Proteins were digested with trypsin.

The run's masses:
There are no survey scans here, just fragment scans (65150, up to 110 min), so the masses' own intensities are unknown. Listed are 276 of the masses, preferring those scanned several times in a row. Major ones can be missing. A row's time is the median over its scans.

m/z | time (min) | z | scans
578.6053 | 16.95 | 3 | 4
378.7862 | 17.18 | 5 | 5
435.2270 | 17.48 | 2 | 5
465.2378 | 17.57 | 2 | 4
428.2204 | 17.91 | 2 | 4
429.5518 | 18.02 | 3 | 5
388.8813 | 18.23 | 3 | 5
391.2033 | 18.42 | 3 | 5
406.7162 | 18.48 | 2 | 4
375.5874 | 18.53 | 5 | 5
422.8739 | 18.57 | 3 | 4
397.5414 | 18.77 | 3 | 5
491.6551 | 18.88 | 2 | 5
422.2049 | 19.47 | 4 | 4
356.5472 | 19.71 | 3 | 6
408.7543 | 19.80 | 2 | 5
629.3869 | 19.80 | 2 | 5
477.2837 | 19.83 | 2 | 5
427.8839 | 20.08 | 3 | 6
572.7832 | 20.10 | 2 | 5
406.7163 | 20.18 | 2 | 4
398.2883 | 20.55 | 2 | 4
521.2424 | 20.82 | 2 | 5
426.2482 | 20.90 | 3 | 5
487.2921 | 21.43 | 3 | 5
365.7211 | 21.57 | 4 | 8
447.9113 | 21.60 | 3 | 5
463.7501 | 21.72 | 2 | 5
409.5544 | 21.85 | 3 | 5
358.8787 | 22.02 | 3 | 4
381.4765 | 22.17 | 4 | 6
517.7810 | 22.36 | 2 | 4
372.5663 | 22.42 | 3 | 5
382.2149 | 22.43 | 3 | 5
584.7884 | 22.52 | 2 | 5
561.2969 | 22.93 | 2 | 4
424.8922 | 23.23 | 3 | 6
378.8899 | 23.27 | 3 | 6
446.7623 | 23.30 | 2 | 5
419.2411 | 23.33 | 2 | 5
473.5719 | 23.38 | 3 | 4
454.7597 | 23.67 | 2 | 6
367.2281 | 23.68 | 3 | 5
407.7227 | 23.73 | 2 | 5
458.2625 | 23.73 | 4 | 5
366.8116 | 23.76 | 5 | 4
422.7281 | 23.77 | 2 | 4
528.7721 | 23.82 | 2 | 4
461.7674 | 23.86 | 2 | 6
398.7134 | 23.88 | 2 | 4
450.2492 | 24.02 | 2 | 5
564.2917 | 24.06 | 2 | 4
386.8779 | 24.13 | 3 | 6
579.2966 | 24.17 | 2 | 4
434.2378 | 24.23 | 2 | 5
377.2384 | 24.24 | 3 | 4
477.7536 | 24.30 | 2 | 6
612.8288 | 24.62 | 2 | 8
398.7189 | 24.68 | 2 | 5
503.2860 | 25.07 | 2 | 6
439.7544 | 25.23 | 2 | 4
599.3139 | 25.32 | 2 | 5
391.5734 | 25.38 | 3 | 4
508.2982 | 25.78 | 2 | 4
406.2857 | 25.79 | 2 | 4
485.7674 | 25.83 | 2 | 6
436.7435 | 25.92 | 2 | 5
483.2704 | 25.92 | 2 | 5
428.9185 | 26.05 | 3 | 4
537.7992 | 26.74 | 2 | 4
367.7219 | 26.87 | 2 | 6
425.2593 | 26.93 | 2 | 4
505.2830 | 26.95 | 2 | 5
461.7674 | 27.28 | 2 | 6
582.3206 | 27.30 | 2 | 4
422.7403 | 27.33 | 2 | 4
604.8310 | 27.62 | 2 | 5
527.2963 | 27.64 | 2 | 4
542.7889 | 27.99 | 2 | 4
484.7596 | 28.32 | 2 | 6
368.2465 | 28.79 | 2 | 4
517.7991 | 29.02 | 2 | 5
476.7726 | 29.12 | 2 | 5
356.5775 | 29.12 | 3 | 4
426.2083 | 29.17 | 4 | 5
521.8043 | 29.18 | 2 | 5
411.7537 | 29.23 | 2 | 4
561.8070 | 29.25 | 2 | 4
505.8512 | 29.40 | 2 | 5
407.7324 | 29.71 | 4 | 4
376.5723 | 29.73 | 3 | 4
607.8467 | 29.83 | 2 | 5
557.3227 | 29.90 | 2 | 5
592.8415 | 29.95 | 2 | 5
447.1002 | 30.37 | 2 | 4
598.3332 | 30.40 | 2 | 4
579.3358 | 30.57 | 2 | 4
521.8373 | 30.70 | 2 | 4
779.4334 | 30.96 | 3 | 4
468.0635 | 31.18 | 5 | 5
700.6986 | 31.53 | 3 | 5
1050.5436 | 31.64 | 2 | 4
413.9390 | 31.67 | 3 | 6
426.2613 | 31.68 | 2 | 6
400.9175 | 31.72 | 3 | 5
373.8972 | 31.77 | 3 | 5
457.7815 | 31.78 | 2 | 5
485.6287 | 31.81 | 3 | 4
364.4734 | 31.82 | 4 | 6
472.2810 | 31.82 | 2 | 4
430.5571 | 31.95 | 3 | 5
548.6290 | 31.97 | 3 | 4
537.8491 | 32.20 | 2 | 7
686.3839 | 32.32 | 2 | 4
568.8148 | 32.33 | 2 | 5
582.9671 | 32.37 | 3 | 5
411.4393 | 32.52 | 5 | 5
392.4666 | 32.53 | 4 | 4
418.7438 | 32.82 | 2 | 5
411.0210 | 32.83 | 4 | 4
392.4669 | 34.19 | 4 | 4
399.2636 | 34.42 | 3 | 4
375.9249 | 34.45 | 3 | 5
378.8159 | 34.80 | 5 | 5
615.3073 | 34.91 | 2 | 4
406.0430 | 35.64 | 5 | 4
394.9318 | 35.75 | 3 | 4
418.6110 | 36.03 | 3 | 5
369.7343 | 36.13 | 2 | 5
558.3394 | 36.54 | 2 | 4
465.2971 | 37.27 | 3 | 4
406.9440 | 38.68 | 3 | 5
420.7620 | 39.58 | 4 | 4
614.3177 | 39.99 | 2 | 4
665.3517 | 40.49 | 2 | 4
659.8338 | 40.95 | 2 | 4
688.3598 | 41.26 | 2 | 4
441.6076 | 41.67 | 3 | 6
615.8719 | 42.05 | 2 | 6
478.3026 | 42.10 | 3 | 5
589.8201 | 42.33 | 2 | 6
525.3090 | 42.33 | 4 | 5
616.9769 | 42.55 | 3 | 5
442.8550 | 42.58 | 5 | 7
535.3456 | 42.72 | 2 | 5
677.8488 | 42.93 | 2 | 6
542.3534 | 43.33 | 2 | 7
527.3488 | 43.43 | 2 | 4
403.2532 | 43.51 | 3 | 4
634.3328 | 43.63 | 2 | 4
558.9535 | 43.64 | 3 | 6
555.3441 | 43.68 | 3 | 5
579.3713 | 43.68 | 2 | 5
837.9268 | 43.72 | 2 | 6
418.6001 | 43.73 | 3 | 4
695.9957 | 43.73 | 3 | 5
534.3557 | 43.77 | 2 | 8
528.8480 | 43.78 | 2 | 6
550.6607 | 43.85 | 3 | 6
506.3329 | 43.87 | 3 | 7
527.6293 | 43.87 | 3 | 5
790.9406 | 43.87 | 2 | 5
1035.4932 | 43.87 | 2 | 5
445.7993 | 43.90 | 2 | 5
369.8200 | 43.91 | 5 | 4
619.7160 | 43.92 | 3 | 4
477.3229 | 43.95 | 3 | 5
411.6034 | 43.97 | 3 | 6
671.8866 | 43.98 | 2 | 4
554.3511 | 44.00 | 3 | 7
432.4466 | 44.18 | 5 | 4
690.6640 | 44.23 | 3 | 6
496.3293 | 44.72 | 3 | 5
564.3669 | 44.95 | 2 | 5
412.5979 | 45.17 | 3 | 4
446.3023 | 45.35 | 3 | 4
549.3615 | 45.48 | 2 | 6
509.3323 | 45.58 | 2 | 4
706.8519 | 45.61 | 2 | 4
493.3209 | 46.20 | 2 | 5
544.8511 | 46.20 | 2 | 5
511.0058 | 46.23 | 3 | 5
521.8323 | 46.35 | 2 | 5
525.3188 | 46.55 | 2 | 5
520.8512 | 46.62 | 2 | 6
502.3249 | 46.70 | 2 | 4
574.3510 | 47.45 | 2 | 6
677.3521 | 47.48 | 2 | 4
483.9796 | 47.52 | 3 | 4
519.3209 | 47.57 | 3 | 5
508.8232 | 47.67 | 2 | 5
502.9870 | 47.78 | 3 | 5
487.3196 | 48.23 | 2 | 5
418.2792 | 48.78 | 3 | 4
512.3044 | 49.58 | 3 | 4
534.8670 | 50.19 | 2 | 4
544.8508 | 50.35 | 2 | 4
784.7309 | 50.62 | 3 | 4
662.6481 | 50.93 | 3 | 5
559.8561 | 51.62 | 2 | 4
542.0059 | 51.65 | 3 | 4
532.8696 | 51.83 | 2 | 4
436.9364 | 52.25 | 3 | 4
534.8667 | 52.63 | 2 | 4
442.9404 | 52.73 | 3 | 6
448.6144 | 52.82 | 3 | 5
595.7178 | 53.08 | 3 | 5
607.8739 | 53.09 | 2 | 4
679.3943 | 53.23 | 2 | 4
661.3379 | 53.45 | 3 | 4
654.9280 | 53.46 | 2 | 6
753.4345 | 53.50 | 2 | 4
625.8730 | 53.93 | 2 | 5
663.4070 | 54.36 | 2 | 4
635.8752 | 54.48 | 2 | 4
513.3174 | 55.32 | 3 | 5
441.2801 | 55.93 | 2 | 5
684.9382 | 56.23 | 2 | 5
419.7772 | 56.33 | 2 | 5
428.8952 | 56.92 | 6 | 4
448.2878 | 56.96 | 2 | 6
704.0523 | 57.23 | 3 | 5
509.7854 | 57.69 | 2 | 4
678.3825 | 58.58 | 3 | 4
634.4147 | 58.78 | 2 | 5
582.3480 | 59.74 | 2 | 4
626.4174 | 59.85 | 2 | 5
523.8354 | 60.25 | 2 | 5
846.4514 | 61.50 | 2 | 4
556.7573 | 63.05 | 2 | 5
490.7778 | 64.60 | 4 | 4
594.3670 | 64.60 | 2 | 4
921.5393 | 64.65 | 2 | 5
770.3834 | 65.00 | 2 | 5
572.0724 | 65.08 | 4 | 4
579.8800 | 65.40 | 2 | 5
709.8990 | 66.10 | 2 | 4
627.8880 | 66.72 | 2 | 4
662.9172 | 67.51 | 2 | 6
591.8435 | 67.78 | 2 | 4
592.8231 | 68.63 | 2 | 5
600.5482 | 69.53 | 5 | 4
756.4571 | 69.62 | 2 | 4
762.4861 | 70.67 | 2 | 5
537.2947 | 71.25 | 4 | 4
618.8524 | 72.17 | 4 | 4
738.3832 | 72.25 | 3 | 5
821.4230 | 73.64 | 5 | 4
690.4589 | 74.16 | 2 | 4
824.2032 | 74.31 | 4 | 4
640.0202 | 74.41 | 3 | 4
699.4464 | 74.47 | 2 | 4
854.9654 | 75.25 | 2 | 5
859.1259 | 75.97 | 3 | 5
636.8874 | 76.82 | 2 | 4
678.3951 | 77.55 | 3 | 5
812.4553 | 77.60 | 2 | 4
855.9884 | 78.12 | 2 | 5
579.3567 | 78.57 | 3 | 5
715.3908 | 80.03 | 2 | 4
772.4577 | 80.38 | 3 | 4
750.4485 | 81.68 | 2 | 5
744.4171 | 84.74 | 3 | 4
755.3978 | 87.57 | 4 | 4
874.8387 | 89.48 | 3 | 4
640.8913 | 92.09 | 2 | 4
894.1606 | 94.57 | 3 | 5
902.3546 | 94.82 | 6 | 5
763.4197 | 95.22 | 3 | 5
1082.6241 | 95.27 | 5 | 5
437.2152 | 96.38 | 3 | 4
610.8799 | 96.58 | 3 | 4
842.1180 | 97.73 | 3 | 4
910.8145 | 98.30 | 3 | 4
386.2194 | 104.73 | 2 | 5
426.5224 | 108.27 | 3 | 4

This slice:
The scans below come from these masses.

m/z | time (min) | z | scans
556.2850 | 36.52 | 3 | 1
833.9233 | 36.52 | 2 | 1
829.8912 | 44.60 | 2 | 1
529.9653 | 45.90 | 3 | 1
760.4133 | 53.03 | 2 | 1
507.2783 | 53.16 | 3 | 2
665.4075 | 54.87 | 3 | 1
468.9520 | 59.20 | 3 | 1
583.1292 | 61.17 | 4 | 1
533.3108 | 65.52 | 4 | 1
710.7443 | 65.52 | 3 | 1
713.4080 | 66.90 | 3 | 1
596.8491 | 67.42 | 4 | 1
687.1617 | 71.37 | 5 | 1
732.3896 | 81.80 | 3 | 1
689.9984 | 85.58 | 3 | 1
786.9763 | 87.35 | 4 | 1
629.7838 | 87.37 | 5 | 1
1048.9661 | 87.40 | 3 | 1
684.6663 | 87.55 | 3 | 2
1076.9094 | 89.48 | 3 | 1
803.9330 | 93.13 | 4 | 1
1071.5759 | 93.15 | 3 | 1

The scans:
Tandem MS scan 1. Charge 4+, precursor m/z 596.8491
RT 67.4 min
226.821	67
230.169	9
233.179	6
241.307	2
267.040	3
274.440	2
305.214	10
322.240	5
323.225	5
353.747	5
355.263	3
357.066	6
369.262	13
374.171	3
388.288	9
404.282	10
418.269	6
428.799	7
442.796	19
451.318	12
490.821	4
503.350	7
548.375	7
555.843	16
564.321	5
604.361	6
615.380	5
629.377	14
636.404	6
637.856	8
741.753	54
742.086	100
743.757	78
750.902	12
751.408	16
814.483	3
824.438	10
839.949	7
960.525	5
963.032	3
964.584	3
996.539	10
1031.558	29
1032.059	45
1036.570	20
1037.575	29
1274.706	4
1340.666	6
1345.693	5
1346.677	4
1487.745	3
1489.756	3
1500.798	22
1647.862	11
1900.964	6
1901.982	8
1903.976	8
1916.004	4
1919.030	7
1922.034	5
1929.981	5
Sequences that fit: {"(tmtpro)-K(tmtpro)FPEFYEEVK(tmtpro)R": "99%"}
Matched peaks: 305.214 intact tag, 353.747 y3++, 369.262 b1++, 418.269 y4++, 442.796 b2++, 555.843 b4++, 564.321 y6++, 629.377 b5++, 637.856 y7++, 750.902 y9++, 751.408 y9++ M+1, 824.438 y10++, 839.949 b8++, 1274.706 y7, 1500.798 y9, 1647.862 y10

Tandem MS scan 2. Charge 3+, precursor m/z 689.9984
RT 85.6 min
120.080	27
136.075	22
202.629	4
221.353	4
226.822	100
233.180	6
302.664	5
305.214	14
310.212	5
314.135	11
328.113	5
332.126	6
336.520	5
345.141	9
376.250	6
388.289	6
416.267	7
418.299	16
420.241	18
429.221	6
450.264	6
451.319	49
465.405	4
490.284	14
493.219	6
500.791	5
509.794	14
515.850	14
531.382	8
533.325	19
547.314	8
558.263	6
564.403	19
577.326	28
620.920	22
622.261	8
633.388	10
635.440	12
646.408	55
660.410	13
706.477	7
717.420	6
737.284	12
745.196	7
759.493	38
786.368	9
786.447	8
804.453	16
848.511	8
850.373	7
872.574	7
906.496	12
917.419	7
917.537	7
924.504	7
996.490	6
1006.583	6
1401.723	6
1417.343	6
Sequences that fit: {"(tmtpro)-ANSIFSYMLDEGNM(ox)R": "99%"}
Matched peaks: 120.080 imm F, 136.075 imm Y, 305.214 intact tag, 376.250 b1, 429.221 y4-CH4SO, 493.219 y4, 558.263 y5-CH4SO, 577.326 b3, 622.261 y5, 737.284 y6, 786.368 y7-CH4SO, 850.373 y7, 906.496 b6-H2O, 917.419 y8-CH4SO, 924.504 b6

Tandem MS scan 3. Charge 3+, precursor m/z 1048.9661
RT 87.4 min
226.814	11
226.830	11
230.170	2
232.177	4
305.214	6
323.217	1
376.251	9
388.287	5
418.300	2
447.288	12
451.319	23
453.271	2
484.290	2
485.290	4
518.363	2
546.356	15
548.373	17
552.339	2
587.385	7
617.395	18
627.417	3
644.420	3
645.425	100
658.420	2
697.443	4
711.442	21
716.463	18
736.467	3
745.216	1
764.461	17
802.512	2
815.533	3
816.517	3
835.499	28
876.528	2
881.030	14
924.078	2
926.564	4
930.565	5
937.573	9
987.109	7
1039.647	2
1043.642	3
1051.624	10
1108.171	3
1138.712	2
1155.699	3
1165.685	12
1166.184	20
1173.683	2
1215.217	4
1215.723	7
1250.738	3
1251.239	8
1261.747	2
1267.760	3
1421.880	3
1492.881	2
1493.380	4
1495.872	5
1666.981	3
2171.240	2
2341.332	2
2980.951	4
Sequences that fit: {"(tmtpro)-AAVAFAPGK(tmtpro)PLEIVEIDVAPPK(tmtpro)": "99%"}
Matched peaks: 305.214 intact tag, 323.217 y3++, 376.251 b1, 447.288 b2, 451.319 y1, 453.271 PLEI internal, 518.363 a3, 546.356 b3, 548.373 y2, 552.339 PLEIV internal, 587.385 PGK(tmtpro) internal, 617.395 b4, 627.417 y3-H2O, 645.425 y3, 658.420 APGK(tmtpro) internal, 711.442 b9++, 716.463 y4, 736.467 a5, 764.461 b5, 815.533 y5, 816.517 b11++, 835.499 b6, 881.030 b12++, 926.564 PGK(tmtpro)PLE internal, 930.565 y6, 937.573 b13++, 987.109 b14++, 1043.642 y7, 1051.624 b15++, 1108.171 b16++, 1155.699 y16++, 1165.685 b17++, 1166.184 b17++ M+1, 1215.217 b18++, 1215.723 b18++ M+1, 1250.738 b19++, 1251.239 b19++ M+1, 1421.880 b9, 1495.872 y11-H2O

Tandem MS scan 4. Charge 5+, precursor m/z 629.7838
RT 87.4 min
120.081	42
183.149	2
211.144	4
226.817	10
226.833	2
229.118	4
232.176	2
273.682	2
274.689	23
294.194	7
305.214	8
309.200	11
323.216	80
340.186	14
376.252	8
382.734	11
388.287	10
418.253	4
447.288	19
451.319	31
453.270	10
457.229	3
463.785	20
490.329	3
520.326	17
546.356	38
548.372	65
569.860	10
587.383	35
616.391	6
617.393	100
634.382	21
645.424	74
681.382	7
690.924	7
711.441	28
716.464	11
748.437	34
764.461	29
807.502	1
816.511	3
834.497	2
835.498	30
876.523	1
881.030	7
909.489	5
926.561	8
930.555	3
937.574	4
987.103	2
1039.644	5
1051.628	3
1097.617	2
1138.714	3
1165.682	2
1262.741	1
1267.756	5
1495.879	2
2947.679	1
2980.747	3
The same neutral mass as scan 3, in a different charge state and at about the same time. The peaks in common include scan 3's b15++, b17++, y1, y2, y3, y3++, y4 and y6.
Sequences that fit: {"(tmtpro)-AAVAFAPGK(tmtpro)PLEIVEIDVAPPK(tmtpro)": "99%"}
Matched peaks: 120.081 imm F, 183.149 PL-CO internal, 211.144 PL internal, 229.118 VE internal, 274.689 y2++, 305.214 intact tag, 323.216 y3++, 340.186 PLE internal, 376.252 b1, 447.288 b2, 451.319 y1, 453.270 PLEI internal, 457.229 VEID internal, 490.329 GK(tmtpro) internal, 546.356 b3, 548.372 y2, 587.383 PGK(tmtpro) internal, 617.393 b4, 645.424 y3, 681.382 PLEIVE internal, 711.441 b9++, 716.464 y4, 748.437 y11-H2O++, 764.461 b5, 807.502 b11-H2O++, 816.511 b11++, 835.498 b6, 881.030 b12++, 926.561 PGK(tmtpro)PLE internal, 930.555 y6, 937.574 b13++, 987.103 b14++, 1051.628 b15++, 1165.682 b17++, 1495.879 y11-H2O

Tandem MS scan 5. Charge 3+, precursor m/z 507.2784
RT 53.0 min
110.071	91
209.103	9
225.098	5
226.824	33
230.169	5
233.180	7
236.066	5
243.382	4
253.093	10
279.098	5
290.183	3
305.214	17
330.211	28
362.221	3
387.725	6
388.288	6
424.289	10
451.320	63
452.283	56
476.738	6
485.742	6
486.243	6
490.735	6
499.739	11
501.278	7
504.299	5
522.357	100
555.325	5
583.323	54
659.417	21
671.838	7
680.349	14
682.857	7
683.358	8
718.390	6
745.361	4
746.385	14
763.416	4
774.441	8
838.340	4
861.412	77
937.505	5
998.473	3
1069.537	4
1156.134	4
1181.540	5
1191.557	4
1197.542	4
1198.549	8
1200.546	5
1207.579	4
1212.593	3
Sequences that fit: {"(tmtpro)-FMYDHAK(tmtpro)": "99%"}
Matched peaks: 110.071 imm H, 209.103 HA internal, 225.098 DH-CO internal, 253.093 DH internal, 279.098 YD internal, 305.214 intact tag, 330.211 y3++, 387.725 y4++, 424.289 a1, 451.320 y1, 452.283 b1, 490.735 b5-H2O++, 499.739 b5++, 501.278 prec-H2O+++, 522.357 y2, 555.325 a2, 583.323 b2, 659.417 y3, 718.390 a3, 746.385 b3, 774.441 y4, 861.412 b4, 937.505 y5, 998.473 b5

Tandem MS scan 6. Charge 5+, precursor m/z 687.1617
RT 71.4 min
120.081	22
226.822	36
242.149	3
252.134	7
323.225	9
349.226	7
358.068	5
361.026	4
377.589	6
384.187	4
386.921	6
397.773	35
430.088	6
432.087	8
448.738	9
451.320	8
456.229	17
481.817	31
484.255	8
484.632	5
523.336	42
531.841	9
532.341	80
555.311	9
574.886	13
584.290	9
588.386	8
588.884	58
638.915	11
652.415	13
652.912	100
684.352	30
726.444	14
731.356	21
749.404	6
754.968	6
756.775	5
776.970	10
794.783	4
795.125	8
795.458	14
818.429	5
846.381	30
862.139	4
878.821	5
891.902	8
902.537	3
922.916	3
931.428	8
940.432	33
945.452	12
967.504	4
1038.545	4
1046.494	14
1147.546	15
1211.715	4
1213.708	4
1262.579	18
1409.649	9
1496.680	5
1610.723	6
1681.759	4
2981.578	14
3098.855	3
Sequences that fit: {"(tmtpro)-GK(tmtpro)PATLQFTPTANSFDTTVDFQGSHR": "99%"}
Matched peaks: 120.081 imm F, 242.149 LQ internal, 384.187 PTAN internal, 397.773 b2++, 456.229 y4, 481.817 b4++, 523.336 b5-H2O++, 532.341 b5++, 584.290 y5, 588.884 b6++, 652.912 b7++, 726.444 b8++, 731.356 y6, 776.970 b9++, 846.381 y7, 891.902 y16++, 902.537 b12-H2O++, 931.428 y17-H2O++, 940.432 y17++, 945.452 y8, 1046.494 y9, 1147.546 y10, 1262.579 y11, 1409.649 y12, 1496.680 y13, 1610.723 y14, 1681.759 y15

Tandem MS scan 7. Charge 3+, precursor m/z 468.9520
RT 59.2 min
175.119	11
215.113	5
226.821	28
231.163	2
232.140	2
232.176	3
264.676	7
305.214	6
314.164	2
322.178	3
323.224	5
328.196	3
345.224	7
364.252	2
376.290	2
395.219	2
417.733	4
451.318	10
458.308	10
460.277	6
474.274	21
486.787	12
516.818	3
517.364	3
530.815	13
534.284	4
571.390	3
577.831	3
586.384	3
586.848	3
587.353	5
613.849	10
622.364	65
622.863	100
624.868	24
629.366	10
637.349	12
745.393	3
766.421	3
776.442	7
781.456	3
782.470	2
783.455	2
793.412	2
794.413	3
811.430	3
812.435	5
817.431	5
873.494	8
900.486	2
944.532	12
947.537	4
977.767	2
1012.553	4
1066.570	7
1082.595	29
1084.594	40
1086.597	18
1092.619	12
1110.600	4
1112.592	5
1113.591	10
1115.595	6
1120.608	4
Sequences that fit: {"(tmtpro)-RAGGMGLILGR": "99%"}
Matched peaks: 175.119 y1, 215.113 y2-NH3, 231.163 b1++, 232.140 y2, 305.214 intact tag, 328.196 y3-NH3, 345.224 y3, 417.733 b6++, 458.308 y4, 474.274 b7++, 530.815 b8++, 571.390 y5, 587.353 b9++, 629.366 b4-NH3, 817.431 b6-NH3, 873.494 y9, 944.532 y10, 947.537 b7

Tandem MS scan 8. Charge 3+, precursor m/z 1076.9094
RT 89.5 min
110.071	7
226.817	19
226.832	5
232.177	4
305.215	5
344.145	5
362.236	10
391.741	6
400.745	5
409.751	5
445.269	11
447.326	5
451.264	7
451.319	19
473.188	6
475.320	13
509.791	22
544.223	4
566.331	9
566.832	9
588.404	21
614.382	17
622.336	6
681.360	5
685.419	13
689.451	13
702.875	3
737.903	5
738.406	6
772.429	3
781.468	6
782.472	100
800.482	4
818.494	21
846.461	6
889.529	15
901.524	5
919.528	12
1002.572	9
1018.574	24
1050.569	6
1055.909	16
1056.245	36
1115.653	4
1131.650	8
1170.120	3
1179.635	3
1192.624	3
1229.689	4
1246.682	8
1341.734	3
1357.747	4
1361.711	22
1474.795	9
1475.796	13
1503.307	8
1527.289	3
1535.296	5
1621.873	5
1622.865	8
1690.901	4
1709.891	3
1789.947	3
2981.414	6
Sequences that fit: {"(tmtpro)-GLLTEAELDDIFSVQNLM(ox)HPAYK(tmtpro)": "99%"}
Matched peaks: 110.071 imm H, 305.215 intact tag, 344.145 LDD internal, 362.236 b1, 391.741 y4++, 447.326 a2, 451.319 y1, 473.188 ELDD internal, 475.320 b2, 588.404 b3, 614.382 y2, 685.419 y3, 689.451 b4, 782.472 y4, 800.482 b5-H2O, 818.494 b5, 889.529 b6, 919.528 y5, 1002.572 y6-CH4SO, 1018.574 b7, 1115.653 y7-CH4SO, 1131.650 b8, 1229.689 y8-CH4SO, 1246.682 b9, 1357.747 y9-CH4SO, 1361.711 b10, 1474.795 b11, 1475.796 b11 M+1, 1621.873 b12, 1622.865 b12 M+1, 1789.947 b14-H2O

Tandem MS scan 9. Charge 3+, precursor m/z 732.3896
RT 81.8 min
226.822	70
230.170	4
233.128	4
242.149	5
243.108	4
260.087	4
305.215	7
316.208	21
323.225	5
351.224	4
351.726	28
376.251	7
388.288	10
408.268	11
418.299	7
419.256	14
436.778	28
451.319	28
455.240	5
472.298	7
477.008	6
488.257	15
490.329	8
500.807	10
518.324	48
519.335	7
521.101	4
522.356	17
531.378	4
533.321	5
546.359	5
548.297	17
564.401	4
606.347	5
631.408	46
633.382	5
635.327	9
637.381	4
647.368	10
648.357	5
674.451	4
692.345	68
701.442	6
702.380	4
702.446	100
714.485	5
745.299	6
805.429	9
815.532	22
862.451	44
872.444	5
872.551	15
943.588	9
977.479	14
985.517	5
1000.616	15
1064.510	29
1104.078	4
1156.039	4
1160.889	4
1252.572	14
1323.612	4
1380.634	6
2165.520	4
Sequences that fit: {"(tmtpro)-NVIAIGAGMSDGIGFGANAR": "99%"}
Matched peaks: 242.149 AIG internal, 243.108 GAN internal, 260.087 SDG internal, 305.215 intact tag, 419.256 b1, 488.257 y5, 490.329 a2, 518.324 b2, 631.408 b3, 635.327 y6, 674.451 a4, 692.345 y7, 702.446 b4, 805.429 y8, 815.532 b5, 862.451 y9, 872.551 b6, 943.588 b7, 977.479 y10, 1000.616 b8, 1064.510 y11, 1252.572 y13, 1323.612 y14, 1380.634 y15

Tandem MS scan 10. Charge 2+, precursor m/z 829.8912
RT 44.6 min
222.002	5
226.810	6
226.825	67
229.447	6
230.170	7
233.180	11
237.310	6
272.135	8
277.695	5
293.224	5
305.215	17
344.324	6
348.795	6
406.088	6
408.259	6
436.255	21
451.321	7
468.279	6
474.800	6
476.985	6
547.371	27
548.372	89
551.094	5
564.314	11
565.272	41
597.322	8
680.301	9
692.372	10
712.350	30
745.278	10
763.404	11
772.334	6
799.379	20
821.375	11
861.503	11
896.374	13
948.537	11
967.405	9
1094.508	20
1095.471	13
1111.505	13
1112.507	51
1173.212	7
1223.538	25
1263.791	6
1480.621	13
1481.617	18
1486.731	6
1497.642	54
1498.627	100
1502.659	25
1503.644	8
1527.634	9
Sequences that fit: {"(tmtpro)-MQQASEDEFNR": "99%"}
Matched peaks: 272.135 y2-NH3, 305.215 intact tag, 408.259 a1, 436.255 b1, 564.314 b2, 565.272 y4, 680.301 y5, 692.372 b3, 763.404 b4, 821.375 prec-NH3++, 896.374 y7, 967.405 y8, 1094.508 b7, 1095.471 y9, 1223.538 b8
Probable second peptide in the scan: (tmtpro)-YEDSPTDPK(tmtpro) (2+, m/z 830.44): 451.321 y1, 548.372 y2, 597.322 b2, 712.350 b3, 799.379 b4, 861.503 y5, 948.537 y6, 1112.507 b7

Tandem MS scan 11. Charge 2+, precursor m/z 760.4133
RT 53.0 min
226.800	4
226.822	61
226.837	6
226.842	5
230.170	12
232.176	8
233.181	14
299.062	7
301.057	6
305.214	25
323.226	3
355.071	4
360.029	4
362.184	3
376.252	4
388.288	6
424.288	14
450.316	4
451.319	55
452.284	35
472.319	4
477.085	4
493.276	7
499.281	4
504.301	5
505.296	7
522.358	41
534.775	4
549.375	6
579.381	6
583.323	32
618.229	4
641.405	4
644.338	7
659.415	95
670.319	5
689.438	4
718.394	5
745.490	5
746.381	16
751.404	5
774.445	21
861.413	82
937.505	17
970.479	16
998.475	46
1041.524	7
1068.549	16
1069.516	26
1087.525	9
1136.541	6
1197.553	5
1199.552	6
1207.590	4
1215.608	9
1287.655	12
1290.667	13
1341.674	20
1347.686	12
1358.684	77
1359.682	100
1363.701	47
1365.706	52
Same neutral mass as scan 5, at another charge and at about the same time. Shared peaks include that scan's b3, b4, b5, y1, y2, y3, y4 and y5.
Sequences that fit: {"(tmtpro)-FMYDHAK(tmtpro)": "99%"}
Matched peaks: 305.214 intact tag, 424.288 a1, 451.319 y1, 452.284 b1, 522.358 y2, 534.775 y6++, 583.323 b2, 641.405 y3-H2O, 659.415 y3, 718.394 a3, 746.381 b3, 751.404 prec-H2O++, 774.445 y4, 861.413 b4, 937.505 y5, 970.479 a5, 998.475 b5, 1068.549 y6, 1069.516 b6

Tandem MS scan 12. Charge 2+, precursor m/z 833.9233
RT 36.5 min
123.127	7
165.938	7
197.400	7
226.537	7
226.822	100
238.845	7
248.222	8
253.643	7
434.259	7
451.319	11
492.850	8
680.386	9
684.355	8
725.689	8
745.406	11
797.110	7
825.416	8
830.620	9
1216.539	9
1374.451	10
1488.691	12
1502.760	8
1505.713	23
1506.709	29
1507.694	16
Sequences that fit: {"(tmtpro)-ESYSSENDK(tmtpro)": "95%"}
Matched peaks: 434.259 b1, 451.319 y1, 680.386 y3, 684.355 b3, 825.416 prec-NH3++, 1216.539 b8

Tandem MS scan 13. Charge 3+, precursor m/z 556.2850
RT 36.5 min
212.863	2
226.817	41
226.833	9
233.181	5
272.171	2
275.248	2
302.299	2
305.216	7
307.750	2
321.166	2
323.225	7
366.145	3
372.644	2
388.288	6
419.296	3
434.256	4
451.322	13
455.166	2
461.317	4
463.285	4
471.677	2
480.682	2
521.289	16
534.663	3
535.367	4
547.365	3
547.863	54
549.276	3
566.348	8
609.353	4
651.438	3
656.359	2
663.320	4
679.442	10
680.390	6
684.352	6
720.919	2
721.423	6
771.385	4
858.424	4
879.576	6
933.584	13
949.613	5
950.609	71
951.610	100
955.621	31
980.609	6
Same neutral mass as scan 12, in a different charge state and at about the same time. Shared peaks include that scan's b1, b3, y1 and y3.
Sequences that fit: {"(tmtpro)-ESYSSENDK(tmtpro)": "90%"}
Matched peaks: 305.216 intact tag, 434.256 b1, 451.322 y1, 521.289 b2, 566.348 y2, 656.359 a3, 680.390 y3, 684.352 b3, 771.385 b4, 858.424 b5

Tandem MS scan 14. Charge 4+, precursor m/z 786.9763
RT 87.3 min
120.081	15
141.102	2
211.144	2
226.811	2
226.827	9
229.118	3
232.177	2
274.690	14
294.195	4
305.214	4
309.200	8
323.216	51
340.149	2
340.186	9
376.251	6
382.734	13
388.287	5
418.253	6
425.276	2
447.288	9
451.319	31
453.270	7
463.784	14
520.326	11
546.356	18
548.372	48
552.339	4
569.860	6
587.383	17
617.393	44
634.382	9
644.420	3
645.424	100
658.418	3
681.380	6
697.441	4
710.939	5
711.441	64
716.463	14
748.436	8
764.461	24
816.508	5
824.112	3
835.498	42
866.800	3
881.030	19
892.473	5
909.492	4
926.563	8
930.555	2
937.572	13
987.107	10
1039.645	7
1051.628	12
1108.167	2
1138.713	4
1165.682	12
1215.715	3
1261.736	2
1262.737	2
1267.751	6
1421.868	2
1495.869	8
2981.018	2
The same neutral mass as scan 3, in a different charge state and at about the same time. Recurring here: that scan's b16++, b17++, y1, y2, y3, y3++, y4 and y6.
Sequences that fit: {"(tmtpro)-AAVAFAPGK(tmtpro)PLEIVEIDVAPPK(tmtpro)": "99%"}
Matched peaks: 120.081 imm F, 211.144 PL internal, 229.118 VE internal, 274.690 y2++, 305.214 intact tag, 323.216 y3++, 340.186 PLE internal, 376.251 b1, 447.288 b2, 451.319 y1, 453.270 PLEI internal, 546.356 b3, 548.372 y2, 552.339 PLEIV internal, 587.383 PGK(tmtpro) internal, 617.393 b4, 645.424 y3, 658.418 APGK(tmtpro) internal, 681.380 PLEIVE internal, 711.441 b9++, 716.463 y4, 748.436 y11-H2O++, 764.461 b5, 816.508 b11++, 835.498 b6, 881.030 b12++, 926.563 PGK(tmtpro)PLE internal, 930.555 y6, 937.572 b13++, 987.107 b14++, 1051.628 b15++, 1108.167 b16++, 1165.682 b17++, 1421.868 b9, 1495.869 y11-H2O

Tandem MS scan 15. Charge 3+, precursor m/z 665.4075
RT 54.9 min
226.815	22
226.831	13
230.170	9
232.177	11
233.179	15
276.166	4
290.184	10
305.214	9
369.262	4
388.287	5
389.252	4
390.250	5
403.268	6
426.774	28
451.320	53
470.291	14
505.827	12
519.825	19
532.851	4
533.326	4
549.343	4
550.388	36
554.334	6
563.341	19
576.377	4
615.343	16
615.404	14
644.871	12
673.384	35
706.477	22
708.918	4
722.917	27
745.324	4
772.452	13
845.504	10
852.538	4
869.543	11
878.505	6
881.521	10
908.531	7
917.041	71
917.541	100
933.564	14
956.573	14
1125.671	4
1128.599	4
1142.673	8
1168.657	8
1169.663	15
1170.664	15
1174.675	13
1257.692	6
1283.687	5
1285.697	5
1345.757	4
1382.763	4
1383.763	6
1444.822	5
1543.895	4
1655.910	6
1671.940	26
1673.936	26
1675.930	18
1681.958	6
Sequences that fit: {"(tmtpro)-K(tmtpro)DSVSYGVVK(tmtpro)": "99%"}
Matched peaks: 305.214 intact tag, 369.262 b1++, 426.774 b2++, 451.320 y1, 470.291 b3++, 519.825 b4++, 550.388 y2, 554.334 b5-H2O++, 563.341 b5++, 644.871 b6++, 673.384 b7++, 706.477 y4, 722.917 b8++, 772.452 b9++, 852.538 b2, 869.543 y5, 956.573 y6, 1125.671 b5, 1142.673 y8, 1257.692 y9, 1345.757 b7, 1444.822 b8, 1543.895 b9

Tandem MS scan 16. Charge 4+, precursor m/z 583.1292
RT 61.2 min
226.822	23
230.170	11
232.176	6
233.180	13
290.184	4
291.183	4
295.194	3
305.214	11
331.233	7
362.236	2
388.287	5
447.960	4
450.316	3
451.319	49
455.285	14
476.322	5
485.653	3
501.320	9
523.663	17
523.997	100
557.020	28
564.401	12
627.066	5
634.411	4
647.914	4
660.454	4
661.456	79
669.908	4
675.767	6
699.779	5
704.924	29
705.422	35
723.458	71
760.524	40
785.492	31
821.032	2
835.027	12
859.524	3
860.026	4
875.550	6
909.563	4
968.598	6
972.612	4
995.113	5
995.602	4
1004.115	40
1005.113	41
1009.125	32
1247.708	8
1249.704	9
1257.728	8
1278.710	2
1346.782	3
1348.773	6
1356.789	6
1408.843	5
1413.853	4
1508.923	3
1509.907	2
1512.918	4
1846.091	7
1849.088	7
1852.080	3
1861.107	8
Sequences that fit: {"(tmtpro)-GK(tmtpro)DK(tmtpro)LDVPIK(tmtpro)": "99%"}
Matched peaks: 305.214 intact tag, 331.233 y3++, 362.236 b1, 447.960 b4+++, 451.319 y1, 455.285 b3++, 485.653 b5+++, 523.997 b6+++, 557.020 b7+++, 564.401 y2, 627.066 b9+++, 661.456 y3, 760.524 y4, 785.492 b6++, 835.027 b7++, 875.550 y5, 909.563 b3

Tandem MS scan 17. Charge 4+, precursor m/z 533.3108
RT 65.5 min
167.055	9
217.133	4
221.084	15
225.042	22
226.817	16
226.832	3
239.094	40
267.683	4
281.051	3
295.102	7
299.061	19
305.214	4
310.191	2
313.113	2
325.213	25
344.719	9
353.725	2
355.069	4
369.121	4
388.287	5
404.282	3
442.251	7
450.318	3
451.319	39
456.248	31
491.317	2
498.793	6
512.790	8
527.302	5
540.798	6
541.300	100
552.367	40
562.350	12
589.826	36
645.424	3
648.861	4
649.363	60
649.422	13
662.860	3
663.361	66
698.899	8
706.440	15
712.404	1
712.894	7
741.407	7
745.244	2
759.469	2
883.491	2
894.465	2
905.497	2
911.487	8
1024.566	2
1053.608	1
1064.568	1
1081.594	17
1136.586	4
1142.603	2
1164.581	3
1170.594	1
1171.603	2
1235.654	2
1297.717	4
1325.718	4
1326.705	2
Sequences that fit: {"(tmtpro)-RYASEIGPFVGPTK(tmtpro)": "99%"}
Matched peaks: 267.683 y2-H2O++, 305.214 intact tag, 325.213 y3++, 344.719 y4-H2O++, 353.725 y4++, 451.319 y1, 456.248 b5++, 512.790 b6++, 541.300 b7++, 552.367 y2, 589.826 b8++, 649.422 y3, 663.361 b9++, 706.440 y4, 712.894 b10++, 741.407 b11++, 883.491 a5, 894.465 b5-NH3, 911.487 b5, 1024.566 b6, 1064.568 b7-NH3, 1081.594 b7, 1297.717 a9, 1325.718 b9

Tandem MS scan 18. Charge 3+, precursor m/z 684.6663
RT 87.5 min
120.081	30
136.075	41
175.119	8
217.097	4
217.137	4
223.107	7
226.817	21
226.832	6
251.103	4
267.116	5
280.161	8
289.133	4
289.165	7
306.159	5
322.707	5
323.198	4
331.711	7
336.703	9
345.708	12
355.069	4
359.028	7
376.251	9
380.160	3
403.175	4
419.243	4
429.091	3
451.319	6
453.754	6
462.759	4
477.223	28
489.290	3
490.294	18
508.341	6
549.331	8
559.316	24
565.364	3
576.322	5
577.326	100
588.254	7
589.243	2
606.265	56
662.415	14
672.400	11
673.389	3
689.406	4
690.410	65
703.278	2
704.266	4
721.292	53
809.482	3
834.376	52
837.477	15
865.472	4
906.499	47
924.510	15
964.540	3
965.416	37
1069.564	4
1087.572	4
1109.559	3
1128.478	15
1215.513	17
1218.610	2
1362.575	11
Compared with scan 2, the neutral mass is about 16.00 Da lighter. Recurring here: scan 2's b1, b3 and b6. Shifted by that mass: scan 2's y4 to 477.223, y5 to 606.265, y6 to 721.292, y7 to 834.376.
Sequences that fit: {"(tmtpro)-ANSIFSYMLDEGNMR": "99%"}
Matched peaks: 120.081 imm F, 136.075 imm Y, 175.119 y1, 223.107 SY-CO internal, 251.103 SY internal, 289.133 y2-NH3, 306.159 y2, 376.251 b1, 403.175 y3-NH3, 477.223 y4, 490.294 b2, 549.331 a3, 559.316 b3-H2O, 577.326 b3, 588.254 y5-H2O, 589.243 y5-NH3, 606.265 y5, 662.415 a4, 672.400 b4-H2O, 673.389 b4-NH3, 690.410 b4, 703.278 y6-H2O, 704.266 y6-NH3, 721.292 y6, 809.482 a5, 834.376 y7, 837.477 b5, 906.499 b6-H2O, 924.510 b6, 965.416 y8, 1069.564 b7-H2O, 1087.572 b7, 1128.478 y9, 1215.513 y10, 1218.610 b8, 1362.575 y11

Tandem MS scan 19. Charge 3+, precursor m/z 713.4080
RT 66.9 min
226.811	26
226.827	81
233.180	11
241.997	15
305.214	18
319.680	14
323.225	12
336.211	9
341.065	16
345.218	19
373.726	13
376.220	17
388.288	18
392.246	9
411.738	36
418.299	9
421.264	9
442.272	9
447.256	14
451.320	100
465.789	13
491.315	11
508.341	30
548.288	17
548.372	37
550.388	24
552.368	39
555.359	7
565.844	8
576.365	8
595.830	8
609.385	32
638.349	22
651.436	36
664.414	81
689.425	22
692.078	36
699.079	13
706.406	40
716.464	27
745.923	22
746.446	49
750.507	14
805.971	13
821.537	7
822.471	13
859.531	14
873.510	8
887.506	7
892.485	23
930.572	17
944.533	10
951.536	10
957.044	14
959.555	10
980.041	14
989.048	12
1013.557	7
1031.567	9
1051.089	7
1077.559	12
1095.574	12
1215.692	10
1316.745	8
Sequences that fit: {"(tmtpro)-SVM(ox)LAADSIALGHTK(tmtpro)": "99%"}
Matched peaks: 305.214 intact tag, 336.211 y3-H2O++, 345.218 y3++, 373.726 y4++, 392.246 b1, 421.264 y5-H2O++, 451.320 y1, 465.789 y6++, 491.315 b2, 552.368 y2, 565.844 y8++, 638.349 b3, 689.425 y3, 692.078 prec-CH4SO+++, 746.446 y4, 822.471 b5, 859.531 y5, 930.572 y6, 944.533 b7-CH4SO, 1031.567 b8-CH4SO, 1077.559 b8-H2O, 1095.574 b8, 1215.692 b10-CH4SO, 1316.745 y10

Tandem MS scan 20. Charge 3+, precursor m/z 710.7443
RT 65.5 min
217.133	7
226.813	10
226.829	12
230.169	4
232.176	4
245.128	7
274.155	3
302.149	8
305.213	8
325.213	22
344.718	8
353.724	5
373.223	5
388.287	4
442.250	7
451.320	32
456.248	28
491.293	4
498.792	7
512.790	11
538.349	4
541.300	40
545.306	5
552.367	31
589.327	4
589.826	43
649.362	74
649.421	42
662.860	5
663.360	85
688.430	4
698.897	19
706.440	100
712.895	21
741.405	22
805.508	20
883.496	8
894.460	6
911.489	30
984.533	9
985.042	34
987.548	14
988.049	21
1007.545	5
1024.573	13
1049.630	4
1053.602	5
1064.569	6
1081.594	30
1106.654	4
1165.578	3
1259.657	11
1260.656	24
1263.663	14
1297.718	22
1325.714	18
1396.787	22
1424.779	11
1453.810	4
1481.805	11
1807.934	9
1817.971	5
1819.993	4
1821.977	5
The same neutral mass as scan 17, at another charge and at about the same time. Shared peaks include that scan's b10++, b11++, y1, y2, y3, y3++, y4 and y4++.
Sequences that fit: {"(tmtpro)-RYASEIGPFVGPTK(tmtpro)": "99%"}
Matched peaks: 217.133 PF-CO internal, 245.128 PF internal, 302.149 GPF internal, 305.213 intact tag, 325.213 y3++, 344.718 y4-H2O++, 353.724 y4++, 451.320 y1, 456.248 b5++, 512.790 b6++, 541.300 b7++, 552.367 y2, 589.826 b8++, 649.421 y3, 663.360 b9++, 688.430 y4-H2O, 706.440 y4, 712.895 b10++, 741.405 b11++, 805.508 y5, 883.496 a5, 894.460 b5-NH3, 911.489 b5, 1007.545 b6-NH3, 1024.573 b6, 1049.630 y7, 1053.602 a7, 1064.569 b7-NH3, 1081.594 b7, 1106.654 y8, 1297.718 a9, 1325.714 b9, 1396.787 a10, 1424.779 b10, 1453.810 a11, 1481.805 b11

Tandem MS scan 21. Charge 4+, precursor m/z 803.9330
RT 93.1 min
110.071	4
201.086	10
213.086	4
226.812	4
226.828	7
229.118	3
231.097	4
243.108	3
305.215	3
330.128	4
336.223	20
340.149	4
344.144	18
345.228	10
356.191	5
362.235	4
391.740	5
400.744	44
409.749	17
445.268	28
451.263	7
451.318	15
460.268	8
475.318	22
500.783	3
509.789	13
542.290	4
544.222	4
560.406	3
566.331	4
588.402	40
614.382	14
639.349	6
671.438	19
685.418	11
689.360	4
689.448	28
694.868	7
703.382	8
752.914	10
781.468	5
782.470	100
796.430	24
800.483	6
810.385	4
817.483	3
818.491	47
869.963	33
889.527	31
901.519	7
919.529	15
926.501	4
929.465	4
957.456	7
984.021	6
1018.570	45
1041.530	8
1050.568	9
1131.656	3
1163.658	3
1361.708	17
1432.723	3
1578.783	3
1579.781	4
Relative to scan 8, the neutral mass is about 16.00 Da lighter. Shared peaks include that scan's b8, b10, y1, y2, y3, y4, y4++ and y5.
Sequences that fit: {"(tmtpro)-GLLTEAELDDIFSVQNLMHPAYK(tmtpro)": "99%"}
Matched peaks: 110.071 imm H, 201.086 EA internal, 213.086 TE-H2O internal, 229.118 LD internal, 231.097 TE internal, 243.108 QN internal, 305.215 intact tag, 330.128 EAE internal, 344.144 LDD internal, 356.191 QNL internal, 362.235 b1, 391.740 y4++, 451.318 y1, 460.268 y5++, 475.318 b2, 560.406 a3, 588.402 b3, 614.382 y2, 639.349 y8++, 671.438 b4-H2O, 685.418 y3, 689.448 b4, 694.868 y9-NH3++, 703.382 y9++, 752.914 y10++, 782.470 y4, 796.430 y11++, 800.483 b5-H2O, 818.491 b5, 869.963 y12++, 889.527 b6, 919.529 y5, 926.501 y13++, 984.021 y14++, 1018.570 b7, 1041.530 y15++, 1050.568 y6, 1131.656 b8, 1163.658 y7, 1361.708 b10

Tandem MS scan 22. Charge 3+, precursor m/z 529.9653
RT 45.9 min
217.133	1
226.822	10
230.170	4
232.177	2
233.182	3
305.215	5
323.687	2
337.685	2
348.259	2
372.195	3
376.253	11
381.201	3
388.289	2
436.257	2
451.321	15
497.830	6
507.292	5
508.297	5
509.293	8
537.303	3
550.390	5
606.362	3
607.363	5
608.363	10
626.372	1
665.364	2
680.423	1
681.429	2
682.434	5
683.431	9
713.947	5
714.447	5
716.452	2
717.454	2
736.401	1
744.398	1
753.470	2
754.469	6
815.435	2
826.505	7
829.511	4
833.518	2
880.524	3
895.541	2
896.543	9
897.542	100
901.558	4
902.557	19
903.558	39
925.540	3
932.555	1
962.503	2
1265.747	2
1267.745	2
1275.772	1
Sequences that fit: {"(tmtpro)-MTHSFTQK(tmtpro)": "90%"}
Matched peaks: 305.215 intact tag, 337.685 b3++, 372.195 b4-H2O++, 381.201 b4++, 436.257 b1, 451.321 y1, 537.303 b2, 680.423 y3

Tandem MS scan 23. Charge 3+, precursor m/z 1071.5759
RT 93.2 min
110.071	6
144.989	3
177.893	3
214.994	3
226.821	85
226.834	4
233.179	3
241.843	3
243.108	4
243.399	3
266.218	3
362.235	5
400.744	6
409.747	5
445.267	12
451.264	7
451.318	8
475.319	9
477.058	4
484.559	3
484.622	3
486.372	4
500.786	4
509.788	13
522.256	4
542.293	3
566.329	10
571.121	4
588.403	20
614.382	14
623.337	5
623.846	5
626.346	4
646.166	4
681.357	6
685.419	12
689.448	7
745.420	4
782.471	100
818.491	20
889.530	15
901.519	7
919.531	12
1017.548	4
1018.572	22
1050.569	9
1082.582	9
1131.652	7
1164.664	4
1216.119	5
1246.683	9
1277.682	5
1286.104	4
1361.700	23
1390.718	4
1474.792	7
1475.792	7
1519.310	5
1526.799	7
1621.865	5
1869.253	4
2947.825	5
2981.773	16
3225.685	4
The same neutral mass as scan 21, at another charge and at about the same time. Shared peaks include scan 21's b8, b10, y1, y2, y3, y4, y5 and y6.
Sequences that fit: {"(tmtpro)-GLLTEAELDDIFSVQNLMHPAYK(tmtpro)": "99%"}
Matched peaks: 110.071 imm H, 243.108 QN internal, 362.235 b1, 451.318 y1, 475.319 b2, 588.403 b3, 614.382 y2, 685.419 y3, 689.448 b4, 782.471 y4, 818.491 b5, 889.530 b6, 919.531 y5, 1018.572 b7, 1050.569 y6, 1131.652 b8, 1216.119 b19++, 1246.683 b9, 1361.700 b10, 1474.792 b11, 1475.792 b11 M+1, 1621.865 b12

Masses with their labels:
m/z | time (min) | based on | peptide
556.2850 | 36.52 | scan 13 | (tmtpro)-ESYSSENDK(tmtpro)
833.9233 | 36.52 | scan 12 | (tmtpro)-ESYSSENDK(tmtpro)
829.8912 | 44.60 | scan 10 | (tmtpro)-MQQASEDEFNR
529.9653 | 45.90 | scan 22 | (tmtpro)-MTHSFTQK(tmtpro)
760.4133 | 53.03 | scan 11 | (tmtpro)-FMYDHAK(tmtpro)
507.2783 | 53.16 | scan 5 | (tmtpro)-FMYDHAK(tmtpro)
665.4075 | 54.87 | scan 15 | (tmtpro)-K(tmtpro)DSVSYGVVK(tmtpro)
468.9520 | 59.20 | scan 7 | (tmtpro)-RAGGMGLILGR
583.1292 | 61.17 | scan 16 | (tmtpro)-GK(tmtpro)DK(tmtpro)LDVPIK(tmtpro)
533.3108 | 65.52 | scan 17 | (tmtpro)-RYASEIGPFVGPTK(tmtpro)
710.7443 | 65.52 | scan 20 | (tmtpro)-RYASEIGPFVGPTK(tmtpro)
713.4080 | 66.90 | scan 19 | (tmtpro)-SVM(ox)LAADSIALGHTK(tmtpro)
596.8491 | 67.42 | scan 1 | (tmtpro)-K(tmtpro)FPEFYEEVK(tmtpro)R
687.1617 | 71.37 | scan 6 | (tmtpro)-GK(tmtpro)PATLQFTPTANSFDTTVDFQGSHR
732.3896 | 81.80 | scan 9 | (tmtpro)-NVIAIGAGMSDGIGFGANAR
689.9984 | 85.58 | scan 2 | (tmtpro)-ANSIFSYMLDEGNM(ox)R
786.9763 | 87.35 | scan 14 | (tmtpro)-AAVAFAPGK(tmtpro)PLEIVEIDVAPPK(tmtpro)
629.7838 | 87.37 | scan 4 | (tmtpro)-AAVAFAPGK(tmtpro)PLEIVEIDVAPPK(tmtpro)
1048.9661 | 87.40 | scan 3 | (tmtpro)-AAVAFAPGK(tmtpro)PLEIVEIDVAPPK(tmtpro)
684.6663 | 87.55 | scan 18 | (tmtpro)-ANSIFSYMLDEGNMR
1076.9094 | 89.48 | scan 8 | (tmtpro)-GLLTEAELDDIFSVQNLM(ox)HPAYK(tmtpro)
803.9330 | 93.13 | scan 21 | (tmtpro)-GLLTEAELDDIFSVQNLMHPAYK(tmtpro)
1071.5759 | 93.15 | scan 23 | (tmtpro)-GLLTEAELDDIFSVQNLMHPAYK(tmtpro)